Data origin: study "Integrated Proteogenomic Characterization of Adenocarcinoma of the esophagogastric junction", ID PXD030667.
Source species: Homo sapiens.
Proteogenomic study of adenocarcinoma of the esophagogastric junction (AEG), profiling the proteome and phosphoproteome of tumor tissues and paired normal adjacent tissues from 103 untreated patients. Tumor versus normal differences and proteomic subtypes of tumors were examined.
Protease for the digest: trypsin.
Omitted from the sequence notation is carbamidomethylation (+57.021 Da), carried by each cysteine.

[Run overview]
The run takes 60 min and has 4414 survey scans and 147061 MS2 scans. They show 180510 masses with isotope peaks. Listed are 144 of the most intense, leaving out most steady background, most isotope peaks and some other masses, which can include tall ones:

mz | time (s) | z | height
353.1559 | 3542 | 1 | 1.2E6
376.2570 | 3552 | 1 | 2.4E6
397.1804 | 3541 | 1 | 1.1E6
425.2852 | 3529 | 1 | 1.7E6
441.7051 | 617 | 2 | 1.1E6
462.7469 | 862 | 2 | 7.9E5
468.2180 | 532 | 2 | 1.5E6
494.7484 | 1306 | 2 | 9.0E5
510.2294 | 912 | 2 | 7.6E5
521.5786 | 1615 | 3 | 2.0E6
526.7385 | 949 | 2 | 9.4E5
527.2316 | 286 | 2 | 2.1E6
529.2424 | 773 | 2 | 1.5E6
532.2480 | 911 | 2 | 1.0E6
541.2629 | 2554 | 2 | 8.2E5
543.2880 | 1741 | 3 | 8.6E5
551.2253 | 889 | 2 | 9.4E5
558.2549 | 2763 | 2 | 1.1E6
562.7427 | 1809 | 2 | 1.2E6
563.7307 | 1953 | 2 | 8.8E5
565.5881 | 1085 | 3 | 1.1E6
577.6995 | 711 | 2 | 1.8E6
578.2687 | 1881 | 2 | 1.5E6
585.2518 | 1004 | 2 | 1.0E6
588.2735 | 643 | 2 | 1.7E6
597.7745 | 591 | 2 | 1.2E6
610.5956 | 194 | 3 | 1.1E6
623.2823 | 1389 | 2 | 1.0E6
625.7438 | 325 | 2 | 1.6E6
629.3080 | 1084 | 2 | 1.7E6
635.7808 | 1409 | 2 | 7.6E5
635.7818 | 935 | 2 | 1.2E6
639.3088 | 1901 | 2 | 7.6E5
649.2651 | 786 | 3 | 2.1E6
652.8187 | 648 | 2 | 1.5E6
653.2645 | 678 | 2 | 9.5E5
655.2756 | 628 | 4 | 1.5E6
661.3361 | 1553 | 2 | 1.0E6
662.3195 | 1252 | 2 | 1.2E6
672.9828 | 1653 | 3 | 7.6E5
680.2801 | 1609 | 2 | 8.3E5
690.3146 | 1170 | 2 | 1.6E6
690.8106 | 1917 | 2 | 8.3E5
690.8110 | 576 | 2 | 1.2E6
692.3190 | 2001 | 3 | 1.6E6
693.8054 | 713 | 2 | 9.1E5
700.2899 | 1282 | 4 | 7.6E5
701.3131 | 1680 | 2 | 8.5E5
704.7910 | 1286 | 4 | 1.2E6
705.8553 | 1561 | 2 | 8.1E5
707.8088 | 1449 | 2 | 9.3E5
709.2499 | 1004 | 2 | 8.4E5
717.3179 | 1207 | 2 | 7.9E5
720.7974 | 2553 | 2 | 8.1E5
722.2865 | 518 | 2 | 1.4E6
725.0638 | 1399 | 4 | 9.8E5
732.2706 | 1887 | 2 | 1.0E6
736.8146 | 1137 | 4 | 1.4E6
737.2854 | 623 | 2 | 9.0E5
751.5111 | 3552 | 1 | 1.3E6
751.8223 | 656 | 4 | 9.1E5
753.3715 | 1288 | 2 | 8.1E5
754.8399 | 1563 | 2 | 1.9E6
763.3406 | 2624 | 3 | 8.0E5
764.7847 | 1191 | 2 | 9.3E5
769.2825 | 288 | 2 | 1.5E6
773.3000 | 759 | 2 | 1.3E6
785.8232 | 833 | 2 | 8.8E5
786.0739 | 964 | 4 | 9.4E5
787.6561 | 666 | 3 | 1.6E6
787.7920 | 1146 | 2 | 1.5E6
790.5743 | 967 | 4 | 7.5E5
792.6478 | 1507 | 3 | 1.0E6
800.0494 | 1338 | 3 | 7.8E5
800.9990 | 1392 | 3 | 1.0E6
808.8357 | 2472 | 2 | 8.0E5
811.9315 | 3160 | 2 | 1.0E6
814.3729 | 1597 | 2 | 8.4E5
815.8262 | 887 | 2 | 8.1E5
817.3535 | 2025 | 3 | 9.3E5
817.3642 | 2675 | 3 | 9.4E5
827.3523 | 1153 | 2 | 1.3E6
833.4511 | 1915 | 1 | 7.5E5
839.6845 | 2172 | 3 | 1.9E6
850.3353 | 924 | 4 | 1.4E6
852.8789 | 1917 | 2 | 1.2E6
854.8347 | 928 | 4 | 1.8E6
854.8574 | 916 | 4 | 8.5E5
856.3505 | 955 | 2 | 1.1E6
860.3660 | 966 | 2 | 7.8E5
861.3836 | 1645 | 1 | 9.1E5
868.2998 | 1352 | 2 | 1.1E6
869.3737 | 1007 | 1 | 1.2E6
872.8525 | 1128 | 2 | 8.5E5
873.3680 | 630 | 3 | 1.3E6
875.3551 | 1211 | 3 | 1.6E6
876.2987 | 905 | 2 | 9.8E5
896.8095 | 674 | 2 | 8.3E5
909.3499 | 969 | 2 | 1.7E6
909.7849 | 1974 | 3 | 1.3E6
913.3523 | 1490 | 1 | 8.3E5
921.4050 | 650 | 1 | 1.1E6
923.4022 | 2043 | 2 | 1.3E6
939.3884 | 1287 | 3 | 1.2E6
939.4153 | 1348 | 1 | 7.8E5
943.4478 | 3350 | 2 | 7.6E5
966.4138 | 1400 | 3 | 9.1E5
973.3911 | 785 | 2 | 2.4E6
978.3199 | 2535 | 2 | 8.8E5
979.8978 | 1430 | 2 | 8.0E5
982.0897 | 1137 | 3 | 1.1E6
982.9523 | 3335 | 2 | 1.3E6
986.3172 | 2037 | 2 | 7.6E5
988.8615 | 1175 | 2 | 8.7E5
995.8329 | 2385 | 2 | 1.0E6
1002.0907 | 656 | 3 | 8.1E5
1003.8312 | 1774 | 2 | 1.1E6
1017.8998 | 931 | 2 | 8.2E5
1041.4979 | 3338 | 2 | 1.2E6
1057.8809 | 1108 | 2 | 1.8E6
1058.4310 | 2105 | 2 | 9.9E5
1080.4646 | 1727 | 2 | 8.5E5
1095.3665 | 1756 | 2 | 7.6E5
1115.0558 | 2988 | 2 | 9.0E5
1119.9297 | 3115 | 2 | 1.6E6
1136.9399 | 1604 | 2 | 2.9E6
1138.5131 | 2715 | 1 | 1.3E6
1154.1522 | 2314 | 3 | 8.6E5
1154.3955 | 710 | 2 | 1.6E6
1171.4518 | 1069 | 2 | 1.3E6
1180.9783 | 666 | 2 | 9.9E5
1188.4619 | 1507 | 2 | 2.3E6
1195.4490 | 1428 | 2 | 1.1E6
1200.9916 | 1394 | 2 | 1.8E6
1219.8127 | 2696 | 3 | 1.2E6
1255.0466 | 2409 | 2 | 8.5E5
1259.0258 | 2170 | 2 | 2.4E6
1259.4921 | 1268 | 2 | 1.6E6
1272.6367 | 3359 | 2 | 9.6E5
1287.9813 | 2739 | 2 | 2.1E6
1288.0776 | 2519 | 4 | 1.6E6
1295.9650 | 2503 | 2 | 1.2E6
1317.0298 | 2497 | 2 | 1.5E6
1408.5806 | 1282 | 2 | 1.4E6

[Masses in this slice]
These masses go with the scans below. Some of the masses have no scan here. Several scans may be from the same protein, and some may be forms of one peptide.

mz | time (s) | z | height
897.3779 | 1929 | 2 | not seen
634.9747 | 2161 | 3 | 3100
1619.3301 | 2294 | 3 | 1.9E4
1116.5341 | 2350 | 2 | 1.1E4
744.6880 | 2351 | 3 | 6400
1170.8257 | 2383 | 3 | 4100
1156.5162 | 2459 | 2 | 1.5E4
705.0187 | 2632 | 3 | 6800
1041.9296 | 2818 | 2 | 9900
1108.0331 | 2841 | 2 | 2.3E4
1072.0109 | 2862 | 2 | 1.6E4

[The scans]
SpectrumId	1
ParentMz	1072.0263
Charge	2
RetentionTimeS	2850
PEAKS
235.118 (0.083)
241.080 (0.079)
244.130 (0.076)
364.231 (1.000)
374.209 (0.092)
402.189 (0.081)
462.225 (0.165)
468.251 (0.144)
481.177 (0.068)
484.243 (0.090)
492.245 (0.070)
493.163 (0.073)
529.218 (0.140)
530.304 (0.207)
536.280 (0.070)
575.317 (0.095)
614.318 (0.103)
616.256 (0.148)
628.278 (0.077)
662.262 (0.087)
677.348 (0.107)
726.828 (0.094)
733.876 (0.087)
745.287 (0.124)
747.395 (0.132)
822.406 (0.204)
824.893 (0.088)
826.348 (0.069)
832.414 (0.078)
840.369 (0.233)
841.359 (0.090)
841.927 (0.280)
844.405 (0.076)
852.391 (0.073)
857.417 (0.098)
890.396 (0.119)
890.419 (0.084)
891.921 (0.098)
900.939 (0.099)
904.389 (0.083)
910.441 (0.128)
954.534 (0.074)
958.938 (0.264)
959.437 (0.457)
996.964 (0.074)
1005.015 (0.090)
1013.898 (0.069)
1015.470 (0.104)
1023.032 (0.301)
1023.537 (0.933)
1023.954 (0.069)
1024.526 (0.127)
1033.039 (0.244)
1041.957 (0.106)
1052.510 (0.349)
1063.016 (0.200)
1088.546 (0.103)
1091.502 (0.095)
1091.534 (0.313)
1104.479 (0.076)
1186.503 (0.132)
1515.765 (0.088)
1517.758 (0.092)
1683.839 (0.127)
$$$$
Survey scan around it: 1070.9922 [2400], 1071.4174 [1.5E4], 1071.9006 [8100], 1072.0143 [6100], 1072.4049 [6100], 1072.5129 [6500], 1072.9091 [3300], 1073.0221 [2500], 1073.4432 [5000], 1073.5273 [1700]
Assignments: 462.225 y4, 575.317 y5, 747.395 y7, 1091.534 y10, 1515.765 y14, 890.419 y16(2+), 958.938 y17(2+), 1015.470 y18(2+), 364.231 b3, 628.278 b5, 840.369 b7, 1052.510 b9, 530.304 b5-H3PO4, 954.534 b9-H3PO4, 832.414 b15-H2O(2+), 1023.032 p-H3PO4(2+), 1063.016 p-H2O(2+), 959.437 y17(2+) 13C
Likeliest peptide: LLHPS[Phospho]PDLVSQEATLSEAR [very high]

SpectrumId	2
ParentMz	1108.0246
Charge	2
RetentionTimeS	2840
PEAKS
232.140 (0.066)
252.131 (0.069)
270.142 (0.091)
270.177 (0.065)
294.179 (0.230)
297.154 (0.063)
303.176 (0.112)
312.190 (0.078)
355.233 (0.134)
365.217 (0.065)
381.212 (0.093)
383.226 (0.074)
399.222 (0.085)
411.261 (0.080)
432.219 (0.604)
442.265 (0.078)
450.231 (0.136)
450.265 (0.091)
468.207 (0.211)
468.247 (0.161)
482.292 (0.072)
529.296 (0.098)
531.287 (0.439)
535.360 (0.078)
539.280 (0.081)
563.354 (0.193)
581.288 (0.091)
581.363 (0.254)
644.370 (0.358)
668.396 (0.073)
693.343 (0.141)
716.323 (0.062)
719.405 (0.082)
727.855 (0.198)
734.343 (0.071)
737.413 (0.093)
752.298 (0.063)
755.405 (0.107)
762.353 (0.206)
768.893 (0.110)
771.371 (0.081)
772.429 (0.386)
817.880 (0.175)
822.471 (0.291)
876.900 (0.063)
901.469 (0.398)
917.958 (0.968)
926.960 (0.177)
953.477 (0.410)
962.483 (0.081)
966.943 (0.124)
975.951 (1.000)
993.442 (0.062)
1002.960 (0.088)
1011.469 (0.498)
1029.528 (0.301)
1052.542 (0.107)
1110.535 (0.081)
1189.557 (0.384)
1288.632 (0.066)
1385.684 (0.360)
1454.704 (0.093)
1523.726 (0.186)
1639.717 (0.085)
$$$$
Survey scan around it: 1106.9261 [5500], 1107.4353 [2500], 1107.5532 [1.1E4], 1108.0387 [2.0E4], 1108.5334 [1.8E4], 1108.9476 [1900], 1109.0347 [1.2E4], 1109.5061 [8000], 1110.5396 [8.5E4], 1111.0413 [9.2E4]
Assignments: 442.265 y4, 529.296 y5, 822.471 y8, 817.880 y15(2+), 468.207 b5, 581.288 b6, 768.893 y15-H3PO4(2+)
Likeliest peptide: [Gln->pyro-Glu]-QALGDIPQAPHDS[Phospho]PPVSPTPK [high]

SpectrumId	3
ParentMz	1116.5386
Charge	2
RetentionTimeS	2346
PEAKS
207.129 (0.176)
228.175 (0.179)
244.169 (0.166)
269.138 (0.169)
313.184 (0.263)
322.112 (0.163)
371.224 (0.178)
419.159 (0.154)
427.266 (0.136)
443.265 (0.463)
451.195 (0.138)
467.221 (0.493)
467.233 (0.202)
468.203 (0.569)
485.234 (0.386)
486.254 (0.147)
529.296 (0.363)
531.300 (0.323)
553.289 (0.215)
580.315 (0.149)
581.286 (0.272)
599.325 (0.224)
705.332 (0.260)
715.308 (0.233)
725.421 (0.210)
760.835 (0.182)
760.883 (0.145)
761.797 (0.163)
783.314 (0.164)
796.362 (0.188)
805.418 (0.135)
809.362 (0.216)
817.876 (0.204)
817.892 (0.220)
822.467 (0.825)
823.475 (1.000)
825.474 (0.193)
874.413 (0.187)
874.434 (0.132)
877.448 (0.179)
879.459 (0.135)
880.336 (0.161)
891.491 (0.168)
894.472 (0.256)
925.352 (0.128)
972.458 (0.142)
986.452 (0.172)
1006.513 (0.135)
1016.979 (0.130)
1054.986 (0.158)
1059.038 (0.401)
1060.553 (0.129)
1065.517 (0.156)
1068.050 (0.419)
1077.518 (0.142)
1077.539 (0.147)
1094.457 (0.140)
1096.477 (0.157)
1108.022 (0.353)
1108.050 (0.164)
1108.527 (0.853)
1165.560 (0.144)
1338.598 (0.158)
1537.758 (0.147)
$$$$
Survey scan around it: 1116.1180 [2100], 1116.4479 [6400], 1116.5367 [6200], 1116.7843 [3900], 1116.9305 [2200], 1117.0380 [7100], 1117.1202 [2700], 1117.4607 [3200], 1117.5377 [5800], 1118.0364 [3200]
Relative to scan 2, the neutral mass is about 17.03 Da heavier. Recurring here: that scan's y5, y8 and y15(2+). Shifted by that mass: scan 2's b5 to 485.234.
Assignments: 244.169 y2, 529.296 y5, 725.421 y7, 822.467 y8, 1338.598 y12, 705.332 y13(2+), 817.876 y15(2+), 874.434 y16(2+), 1016.979 y19(2+), 313.184 b3, 485.234 b5, 894.472 b9, 891.491 y9-H3PO4, 972.458 y9-NH3, 1006.513 y10-H3PO4, 760.835 y14-NH3(2+), 809.362 y15-NH3(2+), 467.221 b5-H2O, 468.203 b5-NH3, 580.315 b6-H2O, 581.286 b6-NH3, 805.418 b8-H2O, 877.448 b9-NH3, 986.452 b19-NH3(2+), 1108.022 p-NH3(2+), 1108.527 p-NH3(2+) 13C
Likeliest peptide: QALGDIPQAPHDS[Phospho]PPVSPTPK [very high]

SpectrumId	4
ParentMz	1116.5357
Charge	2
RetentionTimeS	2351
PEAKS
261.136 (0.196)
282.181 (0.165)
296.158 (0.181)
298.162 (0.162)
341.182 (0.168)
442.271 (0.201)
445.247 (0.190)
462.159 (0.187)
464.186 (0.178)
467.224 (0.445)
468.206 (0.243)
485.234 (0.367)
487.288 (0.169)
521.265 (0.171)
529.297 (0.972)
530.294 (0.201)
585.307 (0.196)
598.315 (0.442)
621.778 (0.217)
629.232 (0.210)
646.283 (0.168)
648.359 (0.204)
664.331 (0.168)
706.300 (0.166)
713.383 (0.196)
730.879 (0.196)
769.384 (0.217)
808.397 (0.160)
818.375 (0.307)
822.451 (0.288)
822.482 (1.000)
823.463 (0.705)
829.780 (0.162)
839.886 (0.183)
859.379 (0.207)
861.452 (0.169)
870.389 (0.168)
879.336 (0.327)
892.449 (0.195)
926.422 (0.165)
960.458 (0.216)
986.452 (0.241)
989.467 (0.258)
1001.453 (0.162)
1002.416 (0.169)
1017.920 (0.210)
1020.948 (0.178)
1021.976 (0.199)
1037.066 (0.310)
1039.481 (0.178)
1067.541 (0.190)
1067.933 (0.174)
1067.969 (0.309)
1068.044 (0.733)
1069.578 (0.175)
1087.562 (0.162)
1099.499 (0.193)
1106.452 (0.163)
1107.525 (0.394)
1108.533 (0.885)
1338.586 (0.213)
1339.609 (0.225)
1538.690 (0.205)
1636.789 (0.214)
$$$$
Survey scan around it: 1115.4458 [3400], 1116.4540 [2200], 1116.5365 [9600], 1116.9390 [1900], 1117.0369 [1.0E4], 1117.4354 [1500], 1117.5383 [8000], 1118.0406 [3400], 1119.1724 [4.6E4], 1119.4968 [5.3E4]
Same precursor as scan 3 and at about the same time. Shared peaks include that scan's b5, y5, y8 and y12.
Assignments: 442.271 y4, 529.297 y5, 822.482 y8, 989.467 y9, 1338.586 y12, 960.458 y18(2+), 485.234 b5, 598.315 b6, 296.158 b3-NH3, 467.224 b5-H2O, 468.206 b5-NH3, 986.452 b19-NH3(2+), 1067.541 p-H3PO4(2+), 1107.525 p-H2O(2+)
Likeliest peptide: QALGDIPQAPHDS[Phospho]PPVSPTPK [high]

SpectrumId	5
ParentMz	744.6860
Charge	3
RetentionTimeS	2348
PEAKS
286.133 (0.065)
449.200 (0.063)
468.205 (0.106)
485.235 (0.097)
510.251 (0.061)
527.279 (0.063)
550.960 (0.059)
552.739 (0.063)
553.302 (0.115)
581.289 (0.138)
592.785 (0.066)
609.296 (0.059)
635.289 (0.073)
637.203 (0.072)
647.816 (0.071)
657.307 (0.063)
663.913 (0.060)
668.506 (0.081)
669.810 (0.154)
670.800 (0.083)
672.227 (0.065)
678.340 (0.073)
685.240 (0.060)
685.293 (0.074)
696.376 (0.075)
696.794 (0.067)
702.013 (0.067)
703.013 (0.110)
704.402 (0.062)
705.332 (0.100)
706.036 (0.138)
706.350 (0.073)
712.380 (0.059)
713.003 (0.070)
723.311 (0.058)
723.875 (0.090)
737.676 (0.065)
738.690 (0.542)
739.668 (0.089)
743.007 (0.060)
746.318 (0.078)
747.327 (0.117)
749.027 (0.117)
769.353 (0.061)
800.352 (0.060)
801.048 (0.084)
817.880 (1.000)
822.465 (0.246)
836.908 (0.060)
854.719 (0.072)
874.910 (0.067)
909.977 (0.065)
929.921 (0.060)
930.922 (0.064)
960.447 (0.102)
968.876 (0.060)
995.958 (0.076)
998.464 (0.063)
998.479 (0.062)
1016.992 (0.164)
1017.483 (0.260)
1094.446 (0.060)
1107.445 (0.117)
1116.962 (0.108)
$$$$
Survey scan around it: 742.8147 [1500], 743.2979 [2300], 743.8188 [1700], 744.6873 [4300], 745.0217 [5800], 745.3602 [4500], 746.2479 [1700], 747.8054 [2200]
Same neutral mass as scan 4, at another charge and at about the same time. The peaks in common include that scan's b5, y8 and y18(2+).
Assignments: 822.465 y8, 669.810 y12(2+), 705.332 y13(2+), 769.353 y14(2+), 817.880 y15(2+), 960.447 y18(2+), 1016.992 y19(2+), 485.235 b5, 468.205 b5-NH3, 581.289 b6-NH3, 678.340 b7-NH3, 696.794 b13-H2O(2+), 738.690 p-H2O(3+)
Likeliest peptide: QALGDIPQAPHDS[Phospho]PPVSPTPK [high]

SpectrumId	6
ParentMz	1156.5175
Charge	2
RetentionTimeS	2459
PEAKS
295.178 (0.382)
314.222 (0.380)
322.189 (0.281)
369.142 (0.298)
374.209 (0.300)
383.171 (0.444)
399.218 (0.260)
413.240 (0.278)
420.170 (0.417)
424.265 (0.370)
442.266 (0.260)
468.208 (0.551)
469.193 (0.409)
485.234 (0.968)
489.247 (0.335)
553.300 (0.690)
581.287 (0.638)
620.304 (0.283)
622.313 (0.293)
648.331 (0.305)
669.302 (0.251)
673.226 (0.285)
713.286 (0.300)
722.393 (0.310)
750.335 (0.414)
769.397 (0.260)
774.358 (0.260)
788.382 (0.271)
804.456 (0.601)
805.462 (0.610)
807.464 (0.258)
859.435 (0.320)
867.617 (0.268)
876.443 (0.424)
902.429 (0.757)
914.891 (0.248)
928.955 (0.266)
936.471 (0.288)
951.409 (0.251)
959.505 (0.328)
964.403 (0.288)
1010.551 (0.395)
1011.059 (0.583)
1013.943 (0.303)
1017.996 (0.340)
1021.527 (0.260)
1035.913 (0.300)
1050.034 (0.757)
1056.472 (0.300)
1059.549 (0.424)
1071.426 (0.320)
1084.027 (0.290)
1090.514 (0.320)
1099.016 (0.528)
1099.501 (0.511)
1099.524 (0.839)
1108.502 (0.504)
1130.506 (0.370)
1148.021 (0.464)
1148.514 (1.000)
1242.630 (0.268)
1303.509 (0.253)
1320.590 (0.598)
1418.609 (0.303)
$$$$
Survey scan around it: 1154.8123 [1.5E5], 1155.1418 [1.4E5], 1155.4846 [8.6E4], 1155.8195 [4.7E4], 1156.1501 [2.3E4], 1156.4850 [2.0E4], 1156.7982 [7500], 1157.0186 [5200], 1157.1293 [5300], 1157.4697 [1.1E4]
Relative to scan 4, the neutral mass is about 79.96 Da heavier. Recurring here: that scan's b5 and y4. Shifted by that mass: scan 4's y8 to 902.429.
Assignments: 442.266 y4, 902.429 y8, 485.234 b5, 622.313 b12(2+), 804.456 y8-H3PO4, 1303.509 y11-H2O, 1320.590 y12-H3PO4, 295.178 b3-H2O, 468.208 b5-NH3, 581.287 b6-NH3, 876.443 b9-H2O, 1148.021 p-NH3(2+), 805.462 y8-H3PO4 13C, 1148.514 p-NH3(2+) 13C
Likeliest peptide: QALGDIPQAPHDS[Phospho]PPVS[Phospho]PTPK [high]

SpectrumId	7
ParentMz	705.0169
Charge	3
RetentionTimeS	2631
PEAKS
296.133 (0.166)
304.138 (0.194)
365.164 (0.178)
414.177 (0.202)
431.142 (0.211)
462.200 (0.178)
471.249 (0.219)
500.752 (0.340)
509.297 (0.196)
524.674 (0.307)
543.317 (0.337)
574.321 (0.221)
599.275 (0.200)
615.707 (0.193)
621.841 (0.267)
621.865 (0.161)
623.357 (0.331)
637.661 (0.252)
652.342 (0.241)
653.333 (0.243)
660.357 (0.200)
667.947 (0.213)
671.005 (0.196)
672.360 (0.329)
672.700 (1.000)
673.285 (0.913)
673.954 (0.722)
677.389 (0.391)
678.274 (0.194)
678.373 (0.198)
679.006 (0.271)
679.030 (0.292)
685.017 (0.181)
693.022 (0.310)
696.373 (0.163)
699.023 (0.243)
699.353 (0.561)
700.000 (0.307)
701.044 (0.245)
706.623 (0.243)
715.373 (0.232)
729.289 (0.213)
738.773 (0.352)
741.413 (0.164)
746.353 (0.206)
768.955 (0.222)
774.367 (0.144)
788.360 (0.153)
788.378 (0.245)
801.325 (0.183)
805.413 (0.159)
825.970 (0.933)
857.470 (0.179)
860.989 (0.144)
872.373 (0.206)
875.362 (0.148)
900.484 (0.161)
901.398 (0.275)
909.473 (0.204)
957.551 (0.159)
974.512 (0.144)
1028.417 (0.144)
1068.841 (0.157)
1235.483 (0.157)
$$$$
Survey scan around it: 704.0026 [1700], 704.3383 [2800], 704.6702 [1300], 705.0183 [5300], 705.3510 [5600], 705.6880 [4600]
Assignments: 857.470 y8, 574.321 y11-NH3(2+), 672.360 p-H3PO4(3+), 699.023 p-H2O(3+), 699.353 p-NH3(3+)
Likeliest peptide: EPRGLSAAS[Phospho]PPLAETGAPRR [low]; alternatively GTHS[Phospho]PPLTPEVAGLHGPRPL [very low]

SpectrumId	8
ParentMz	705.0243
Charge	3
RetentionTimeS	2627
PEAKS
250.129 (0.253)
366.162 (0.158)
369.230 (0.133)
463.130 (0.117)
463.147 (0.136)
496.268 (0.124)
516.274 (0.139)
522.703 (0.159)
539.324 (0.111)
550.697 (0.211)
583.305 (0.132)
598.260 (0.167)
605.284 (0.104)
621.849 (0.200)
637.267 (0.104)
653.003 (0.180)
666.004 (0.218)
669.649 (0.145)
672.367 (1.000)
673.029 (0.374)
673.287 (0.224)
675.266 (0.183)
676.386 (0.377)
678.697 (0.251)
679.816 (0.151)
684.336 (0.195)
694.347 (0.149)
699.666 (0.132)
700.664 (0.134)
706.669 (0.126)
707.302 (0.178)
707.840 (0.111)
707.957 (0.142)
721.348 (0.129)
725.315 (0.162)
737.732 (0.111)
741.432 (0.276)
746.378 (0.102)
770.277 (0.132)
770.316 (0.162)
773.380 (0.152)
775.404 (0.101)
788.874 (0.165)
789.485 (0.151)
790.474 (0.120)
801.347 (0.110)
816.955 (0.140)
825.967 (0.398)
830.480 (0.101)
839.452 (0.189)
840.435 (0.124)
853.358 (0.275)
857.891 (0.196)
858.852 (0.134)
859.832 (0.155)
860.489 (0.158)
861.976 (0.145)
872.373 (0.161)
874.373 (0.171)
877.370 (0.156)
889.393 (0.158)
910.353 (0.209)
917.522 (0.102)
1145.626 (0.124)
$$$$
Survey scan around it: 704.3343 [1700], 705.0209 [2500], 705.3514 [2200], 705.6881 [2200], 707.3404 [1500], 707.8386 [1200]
Assignments: 539.324 y5, 676.386 y6, 789.485 y7, 917.522 y9, 1145.626 y11, 621.849 y12(2+), 672.367 y13(2+), 825.967 y16(2+), 463.130 b4, 770.316 b7, 816.955 y16-H2O(2+), 860.489 y17-H3PO4(2+), 773.380 b8-H3PO4, 853.358 b8-H2O
Likeliest peptide: GTHS[Phospho]PPLTPEVAGLHGPRPL [moderate]; alternatively GT[Phospho]HSPPLTPEVAGLHGPRPL [very low]

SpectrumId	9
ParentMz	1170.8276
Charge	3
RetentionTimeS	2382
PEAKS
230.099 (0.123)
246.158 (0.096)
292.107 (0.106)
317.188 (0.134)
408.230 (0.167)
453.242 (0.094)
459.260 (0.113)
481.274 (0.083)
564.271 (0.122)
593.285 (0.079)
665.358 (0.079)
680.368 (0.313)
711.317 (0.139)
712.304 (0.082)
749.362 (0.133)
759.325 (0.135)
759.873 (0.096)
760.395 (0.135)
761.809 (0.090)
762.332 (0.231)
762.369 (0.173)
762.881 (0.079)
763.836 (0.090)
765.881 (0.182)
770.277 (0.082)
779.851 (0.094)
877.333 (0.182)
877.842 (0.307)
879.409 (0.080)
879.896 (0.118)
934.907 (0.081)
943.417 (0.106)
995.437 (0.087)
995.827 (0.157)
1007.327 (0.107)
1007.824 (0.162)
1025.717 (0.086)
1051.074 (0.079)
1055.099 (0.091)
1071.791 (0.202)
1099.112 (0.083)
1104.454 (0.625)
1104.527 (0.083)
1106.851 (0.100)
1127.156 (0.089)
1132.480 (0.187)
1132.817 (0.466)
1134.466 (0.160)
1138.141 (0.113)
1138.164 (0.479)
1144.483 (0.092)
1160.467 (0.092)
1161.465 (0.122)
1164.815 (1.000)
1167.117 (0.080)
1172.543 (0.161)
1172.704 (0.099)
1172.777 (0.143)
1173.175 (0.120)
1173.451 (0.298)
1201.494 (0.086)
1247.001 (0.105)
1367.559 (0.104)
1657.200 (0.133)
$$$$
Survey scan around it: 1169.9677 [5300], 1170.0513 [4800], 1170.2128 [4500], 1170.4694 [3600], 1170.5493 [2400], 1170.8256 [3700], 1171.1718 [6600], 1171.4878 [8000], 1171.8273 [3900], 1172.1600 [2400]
Assignments: 246.158 y2, 317.188 y3, 459.260 y5, 995.437 y9, 877.333 y16(2+), 1247.001 y22(2+), 1104.454 y32(3+), 453.242 b5, 680.368 b8, 943.417 b20(2+), 564.271 b7-NH3, 934.907 b20-NH3(2+), 1138.164 p-H3PO4(3+), 1164.815 p-H2O(3+), 481.274 internal PGVGAV, 877.842 y16(2+) 13C
Likeliest peptide: QAPGVGAVGGGS[Phospho]PEREEVGAGYNS[Phospho]EDEYEAAAAR [low]; alternatively QAPGVGAVGGGS[Phospho]PEREEVGAGY[Phospho]NSEDEYEAAAAR [low]

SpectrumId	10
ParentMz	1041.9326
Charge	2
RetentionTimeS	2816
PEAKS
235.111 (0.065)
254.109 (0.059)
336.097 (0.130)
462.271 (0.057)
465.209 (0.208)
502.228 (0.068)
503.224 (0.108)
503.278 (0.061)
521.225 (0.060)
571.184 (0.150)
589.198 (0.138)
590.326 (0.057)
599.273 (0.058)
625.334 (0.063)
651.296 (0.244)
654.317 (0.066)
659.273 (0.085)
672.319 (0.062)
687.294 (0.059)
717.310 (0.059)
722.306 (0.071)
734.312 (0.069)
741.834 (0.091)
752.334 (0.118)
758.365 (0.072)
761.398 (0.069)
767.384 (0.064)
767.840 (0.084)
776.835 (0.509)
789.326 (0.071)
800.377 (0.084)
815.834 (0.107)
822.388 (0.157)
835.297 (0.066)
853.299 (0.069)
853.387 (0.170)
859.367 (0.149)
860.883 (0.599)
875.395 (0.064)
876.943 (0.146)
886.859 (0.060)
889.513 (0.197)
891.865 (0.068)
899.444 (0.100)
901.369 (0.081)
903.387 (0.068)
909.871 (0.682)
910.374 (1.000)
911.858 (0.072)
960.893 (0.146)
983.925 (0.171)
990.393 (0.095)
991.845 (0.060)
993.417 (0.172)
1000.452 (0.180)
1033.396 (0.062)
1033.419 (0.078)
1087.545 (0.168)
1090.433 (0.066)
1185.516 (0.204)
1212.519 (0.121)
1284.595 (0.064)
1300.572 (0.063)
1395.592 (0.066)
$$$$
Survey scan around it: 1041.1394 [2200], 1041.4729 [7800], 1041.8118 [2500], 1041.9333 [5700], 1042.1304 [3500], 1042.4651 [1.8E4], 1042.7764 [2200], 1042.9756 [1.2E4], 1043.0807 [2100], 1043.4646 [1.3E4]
Assignments: 465.209 y4, 651.296 y5, 752.334 y6, 853.387 y7, 1000.452 y8, 1212.519 y10, 909.871 y16(2+), 776.835 y14-H3PO4(2+), 860.883 y16-H3PO4(2+), 901.369 y16-NH3(2+), 502.228 b5-H3PO4, 599.273 b6-H3PO4, 853.299 b8-H2O, 1033.419 p-NH3(2+), 336.097 internal PAS[Phospho], 910.374 y16(2+) 13C
Likeliest peptide: YTPAS[Phospho]PSSPDFTTWSCAK [low]; alternatively YTPASPSS[Phospho]PDFTTWSCAK [very low]

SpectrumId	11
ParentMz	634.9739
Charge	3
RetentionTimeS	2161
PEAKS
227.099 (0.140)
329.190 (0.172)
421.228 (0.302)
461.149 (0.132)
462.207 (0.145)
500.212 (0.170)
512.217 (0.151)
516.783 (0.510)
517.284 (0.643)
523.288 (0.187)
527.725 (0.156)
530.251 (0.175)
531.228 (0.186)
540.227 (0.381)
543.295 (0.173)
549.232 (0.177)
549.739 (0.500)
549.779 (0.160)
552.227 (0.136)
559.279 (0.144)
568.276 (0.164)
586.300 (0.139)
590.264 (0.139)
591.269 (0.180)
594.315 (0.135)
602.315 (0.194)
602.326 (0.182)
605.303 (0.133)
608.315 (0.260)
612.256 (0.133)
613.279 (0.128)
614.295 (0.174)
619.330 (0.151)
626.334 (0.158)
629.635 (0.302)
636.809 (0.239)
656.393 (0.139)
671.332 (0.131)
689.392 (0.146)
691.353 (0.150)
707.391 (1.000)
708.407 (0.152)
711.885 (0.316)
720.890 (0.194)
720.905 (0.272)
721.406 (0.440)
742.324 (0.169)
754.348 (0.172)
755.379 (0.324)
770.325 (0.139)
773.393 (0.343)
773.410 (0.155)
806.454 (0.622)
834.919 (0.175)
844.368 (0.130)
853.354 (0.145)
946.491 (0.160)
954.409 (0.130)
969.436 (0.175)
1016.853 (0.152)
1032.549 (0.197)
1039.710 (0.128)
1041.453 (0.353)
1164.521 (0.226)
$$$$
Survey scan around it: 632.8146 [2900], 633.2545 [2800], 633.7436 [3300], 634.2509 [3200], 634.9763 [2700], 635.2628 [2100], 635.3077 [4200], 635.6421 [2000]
Assignments: 329.190 y3, 707.391 y7, 806.454 y8, 1032.549 y10, 516.783 y10(2+), 720.905 y14(2+), 770.325 b7, 549.232 b10(2+), 619.330 y6-NH3, 711.885 y14-H2O(2+), 462.207 b5-H3PO4, 773.393 b8-H3PO4, 853.354 b8-H2O, 540.227 b10-H2O(2+), 549.779 b11-H3PO4(2+), 742.324 a7, 602.315 p-H3PO4(3+), 517.284 y10(2+) 13C, 721.406 y14(2+) 13C
Likeliest peptide: GTHS[Phospho]PPLTPEVAGLHGPR [moderate]

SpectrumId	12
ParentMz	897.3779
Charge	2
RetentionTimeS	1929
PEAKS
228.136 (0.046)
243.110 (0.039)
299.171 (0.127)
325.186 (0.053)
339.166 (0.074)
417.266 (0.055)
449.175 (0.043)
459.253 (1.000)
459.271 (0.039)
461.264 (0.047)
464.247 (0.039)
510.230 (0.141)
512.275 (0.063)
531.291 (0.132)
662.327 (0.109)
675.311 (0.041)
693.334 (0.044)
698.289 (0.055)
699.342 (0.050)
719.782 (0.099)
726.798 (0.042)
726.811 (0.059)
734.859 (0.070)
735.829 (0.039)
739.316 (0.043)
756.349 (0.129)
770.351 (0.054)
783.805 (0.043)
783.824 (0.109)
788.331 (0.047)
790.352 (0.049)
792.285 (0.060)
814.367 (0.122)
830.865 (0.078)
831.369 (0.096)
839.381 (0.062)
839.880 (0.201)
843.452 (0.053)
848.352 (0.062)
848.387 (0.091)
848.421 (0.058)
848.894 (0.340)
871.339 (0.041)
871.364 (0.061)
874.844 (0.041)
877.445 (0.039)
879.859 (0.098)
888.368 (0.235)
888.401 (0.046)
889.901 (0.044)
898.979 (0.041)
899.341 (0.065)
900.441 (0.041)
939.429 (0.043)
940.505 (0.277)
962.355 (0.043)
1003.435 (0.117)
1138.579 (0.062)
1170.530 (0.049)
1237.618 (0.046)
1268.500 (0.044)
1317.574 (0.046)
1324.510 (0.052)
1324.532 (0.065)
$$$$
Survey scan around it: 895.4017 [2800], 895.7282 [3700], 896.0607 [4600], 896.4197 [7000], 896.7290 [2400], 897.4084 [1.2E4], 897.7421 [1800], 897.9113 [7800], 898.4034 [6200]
Assignments: 531.291 y4, 662.327 y5, 1003.435 y8, 1324.532 y11, 719.782 y12(2+), 783.824 y13(2+), 228.136 b2, 888.368 b8, 888.401 y7-H2O, 339.166 b3-NH3, 510.230 b5-NH3, 693.334 b7-H3PO4, 871.339 b8-NH3, 848.387 p-H3PO4(2+)
Likeliest peptide: QVQNGPS[Phospho]PDEMDIQR [very high]

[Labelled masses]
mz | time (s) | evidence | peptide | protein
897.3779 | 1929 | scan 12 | QVQNGPS[Phospho]PDEMDIQR | EVL
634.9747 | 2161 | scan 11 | GTHS[Phospho]PPLTPEVAGLHGPR (uncertain) | CAPN15, if the peptide is right
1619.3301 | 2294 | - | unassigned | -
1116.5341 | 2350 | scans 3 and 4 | QALGDIPQAPHDS[Phospho]PPVSPTPK | ARHGEF25
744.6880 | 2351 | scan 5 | QALGDIPQAPHDS[Phospho]PPVSPTPK | ARHGEF25
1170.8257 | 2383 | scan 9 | QAPGVGAVGGGS[Phospho]PEREEVGAGYNS[Phospho]EDEYEAAAAR (site uncertain) | OTUD5
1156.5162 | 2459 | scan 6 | QALGDIPQAPHDS[Phospho]PPVS[Phospho]PTPK | ARHGEF25
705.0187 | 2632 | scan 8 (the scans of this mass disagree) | GTHS[Phospho]PPLTPEVAGLHGPRPL (site uncertain) | CAPN15
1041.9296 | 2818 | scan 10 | YTPAS[Phospho]PSSPDFTTWSCAK (site uncertain) | CAPN15
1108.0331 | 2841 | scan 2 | [Gln->pyro-Glu]-QALGDIPQAPHDS[Phospho]PPVSPTPK | ARHGEF25
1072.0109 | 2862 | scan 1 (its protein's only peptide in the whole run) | LLHPS[Phospho]PDLVSQEATLSEAR | CMIP (rests on one peptide)

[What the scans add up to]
- Scans 8 and 10: 2 peptides of Calpain-15 (CAPN15, O75808). These scans cover residues 331-348 and 1067-1086 of its 1086 residues. Scan 11 may belong here too.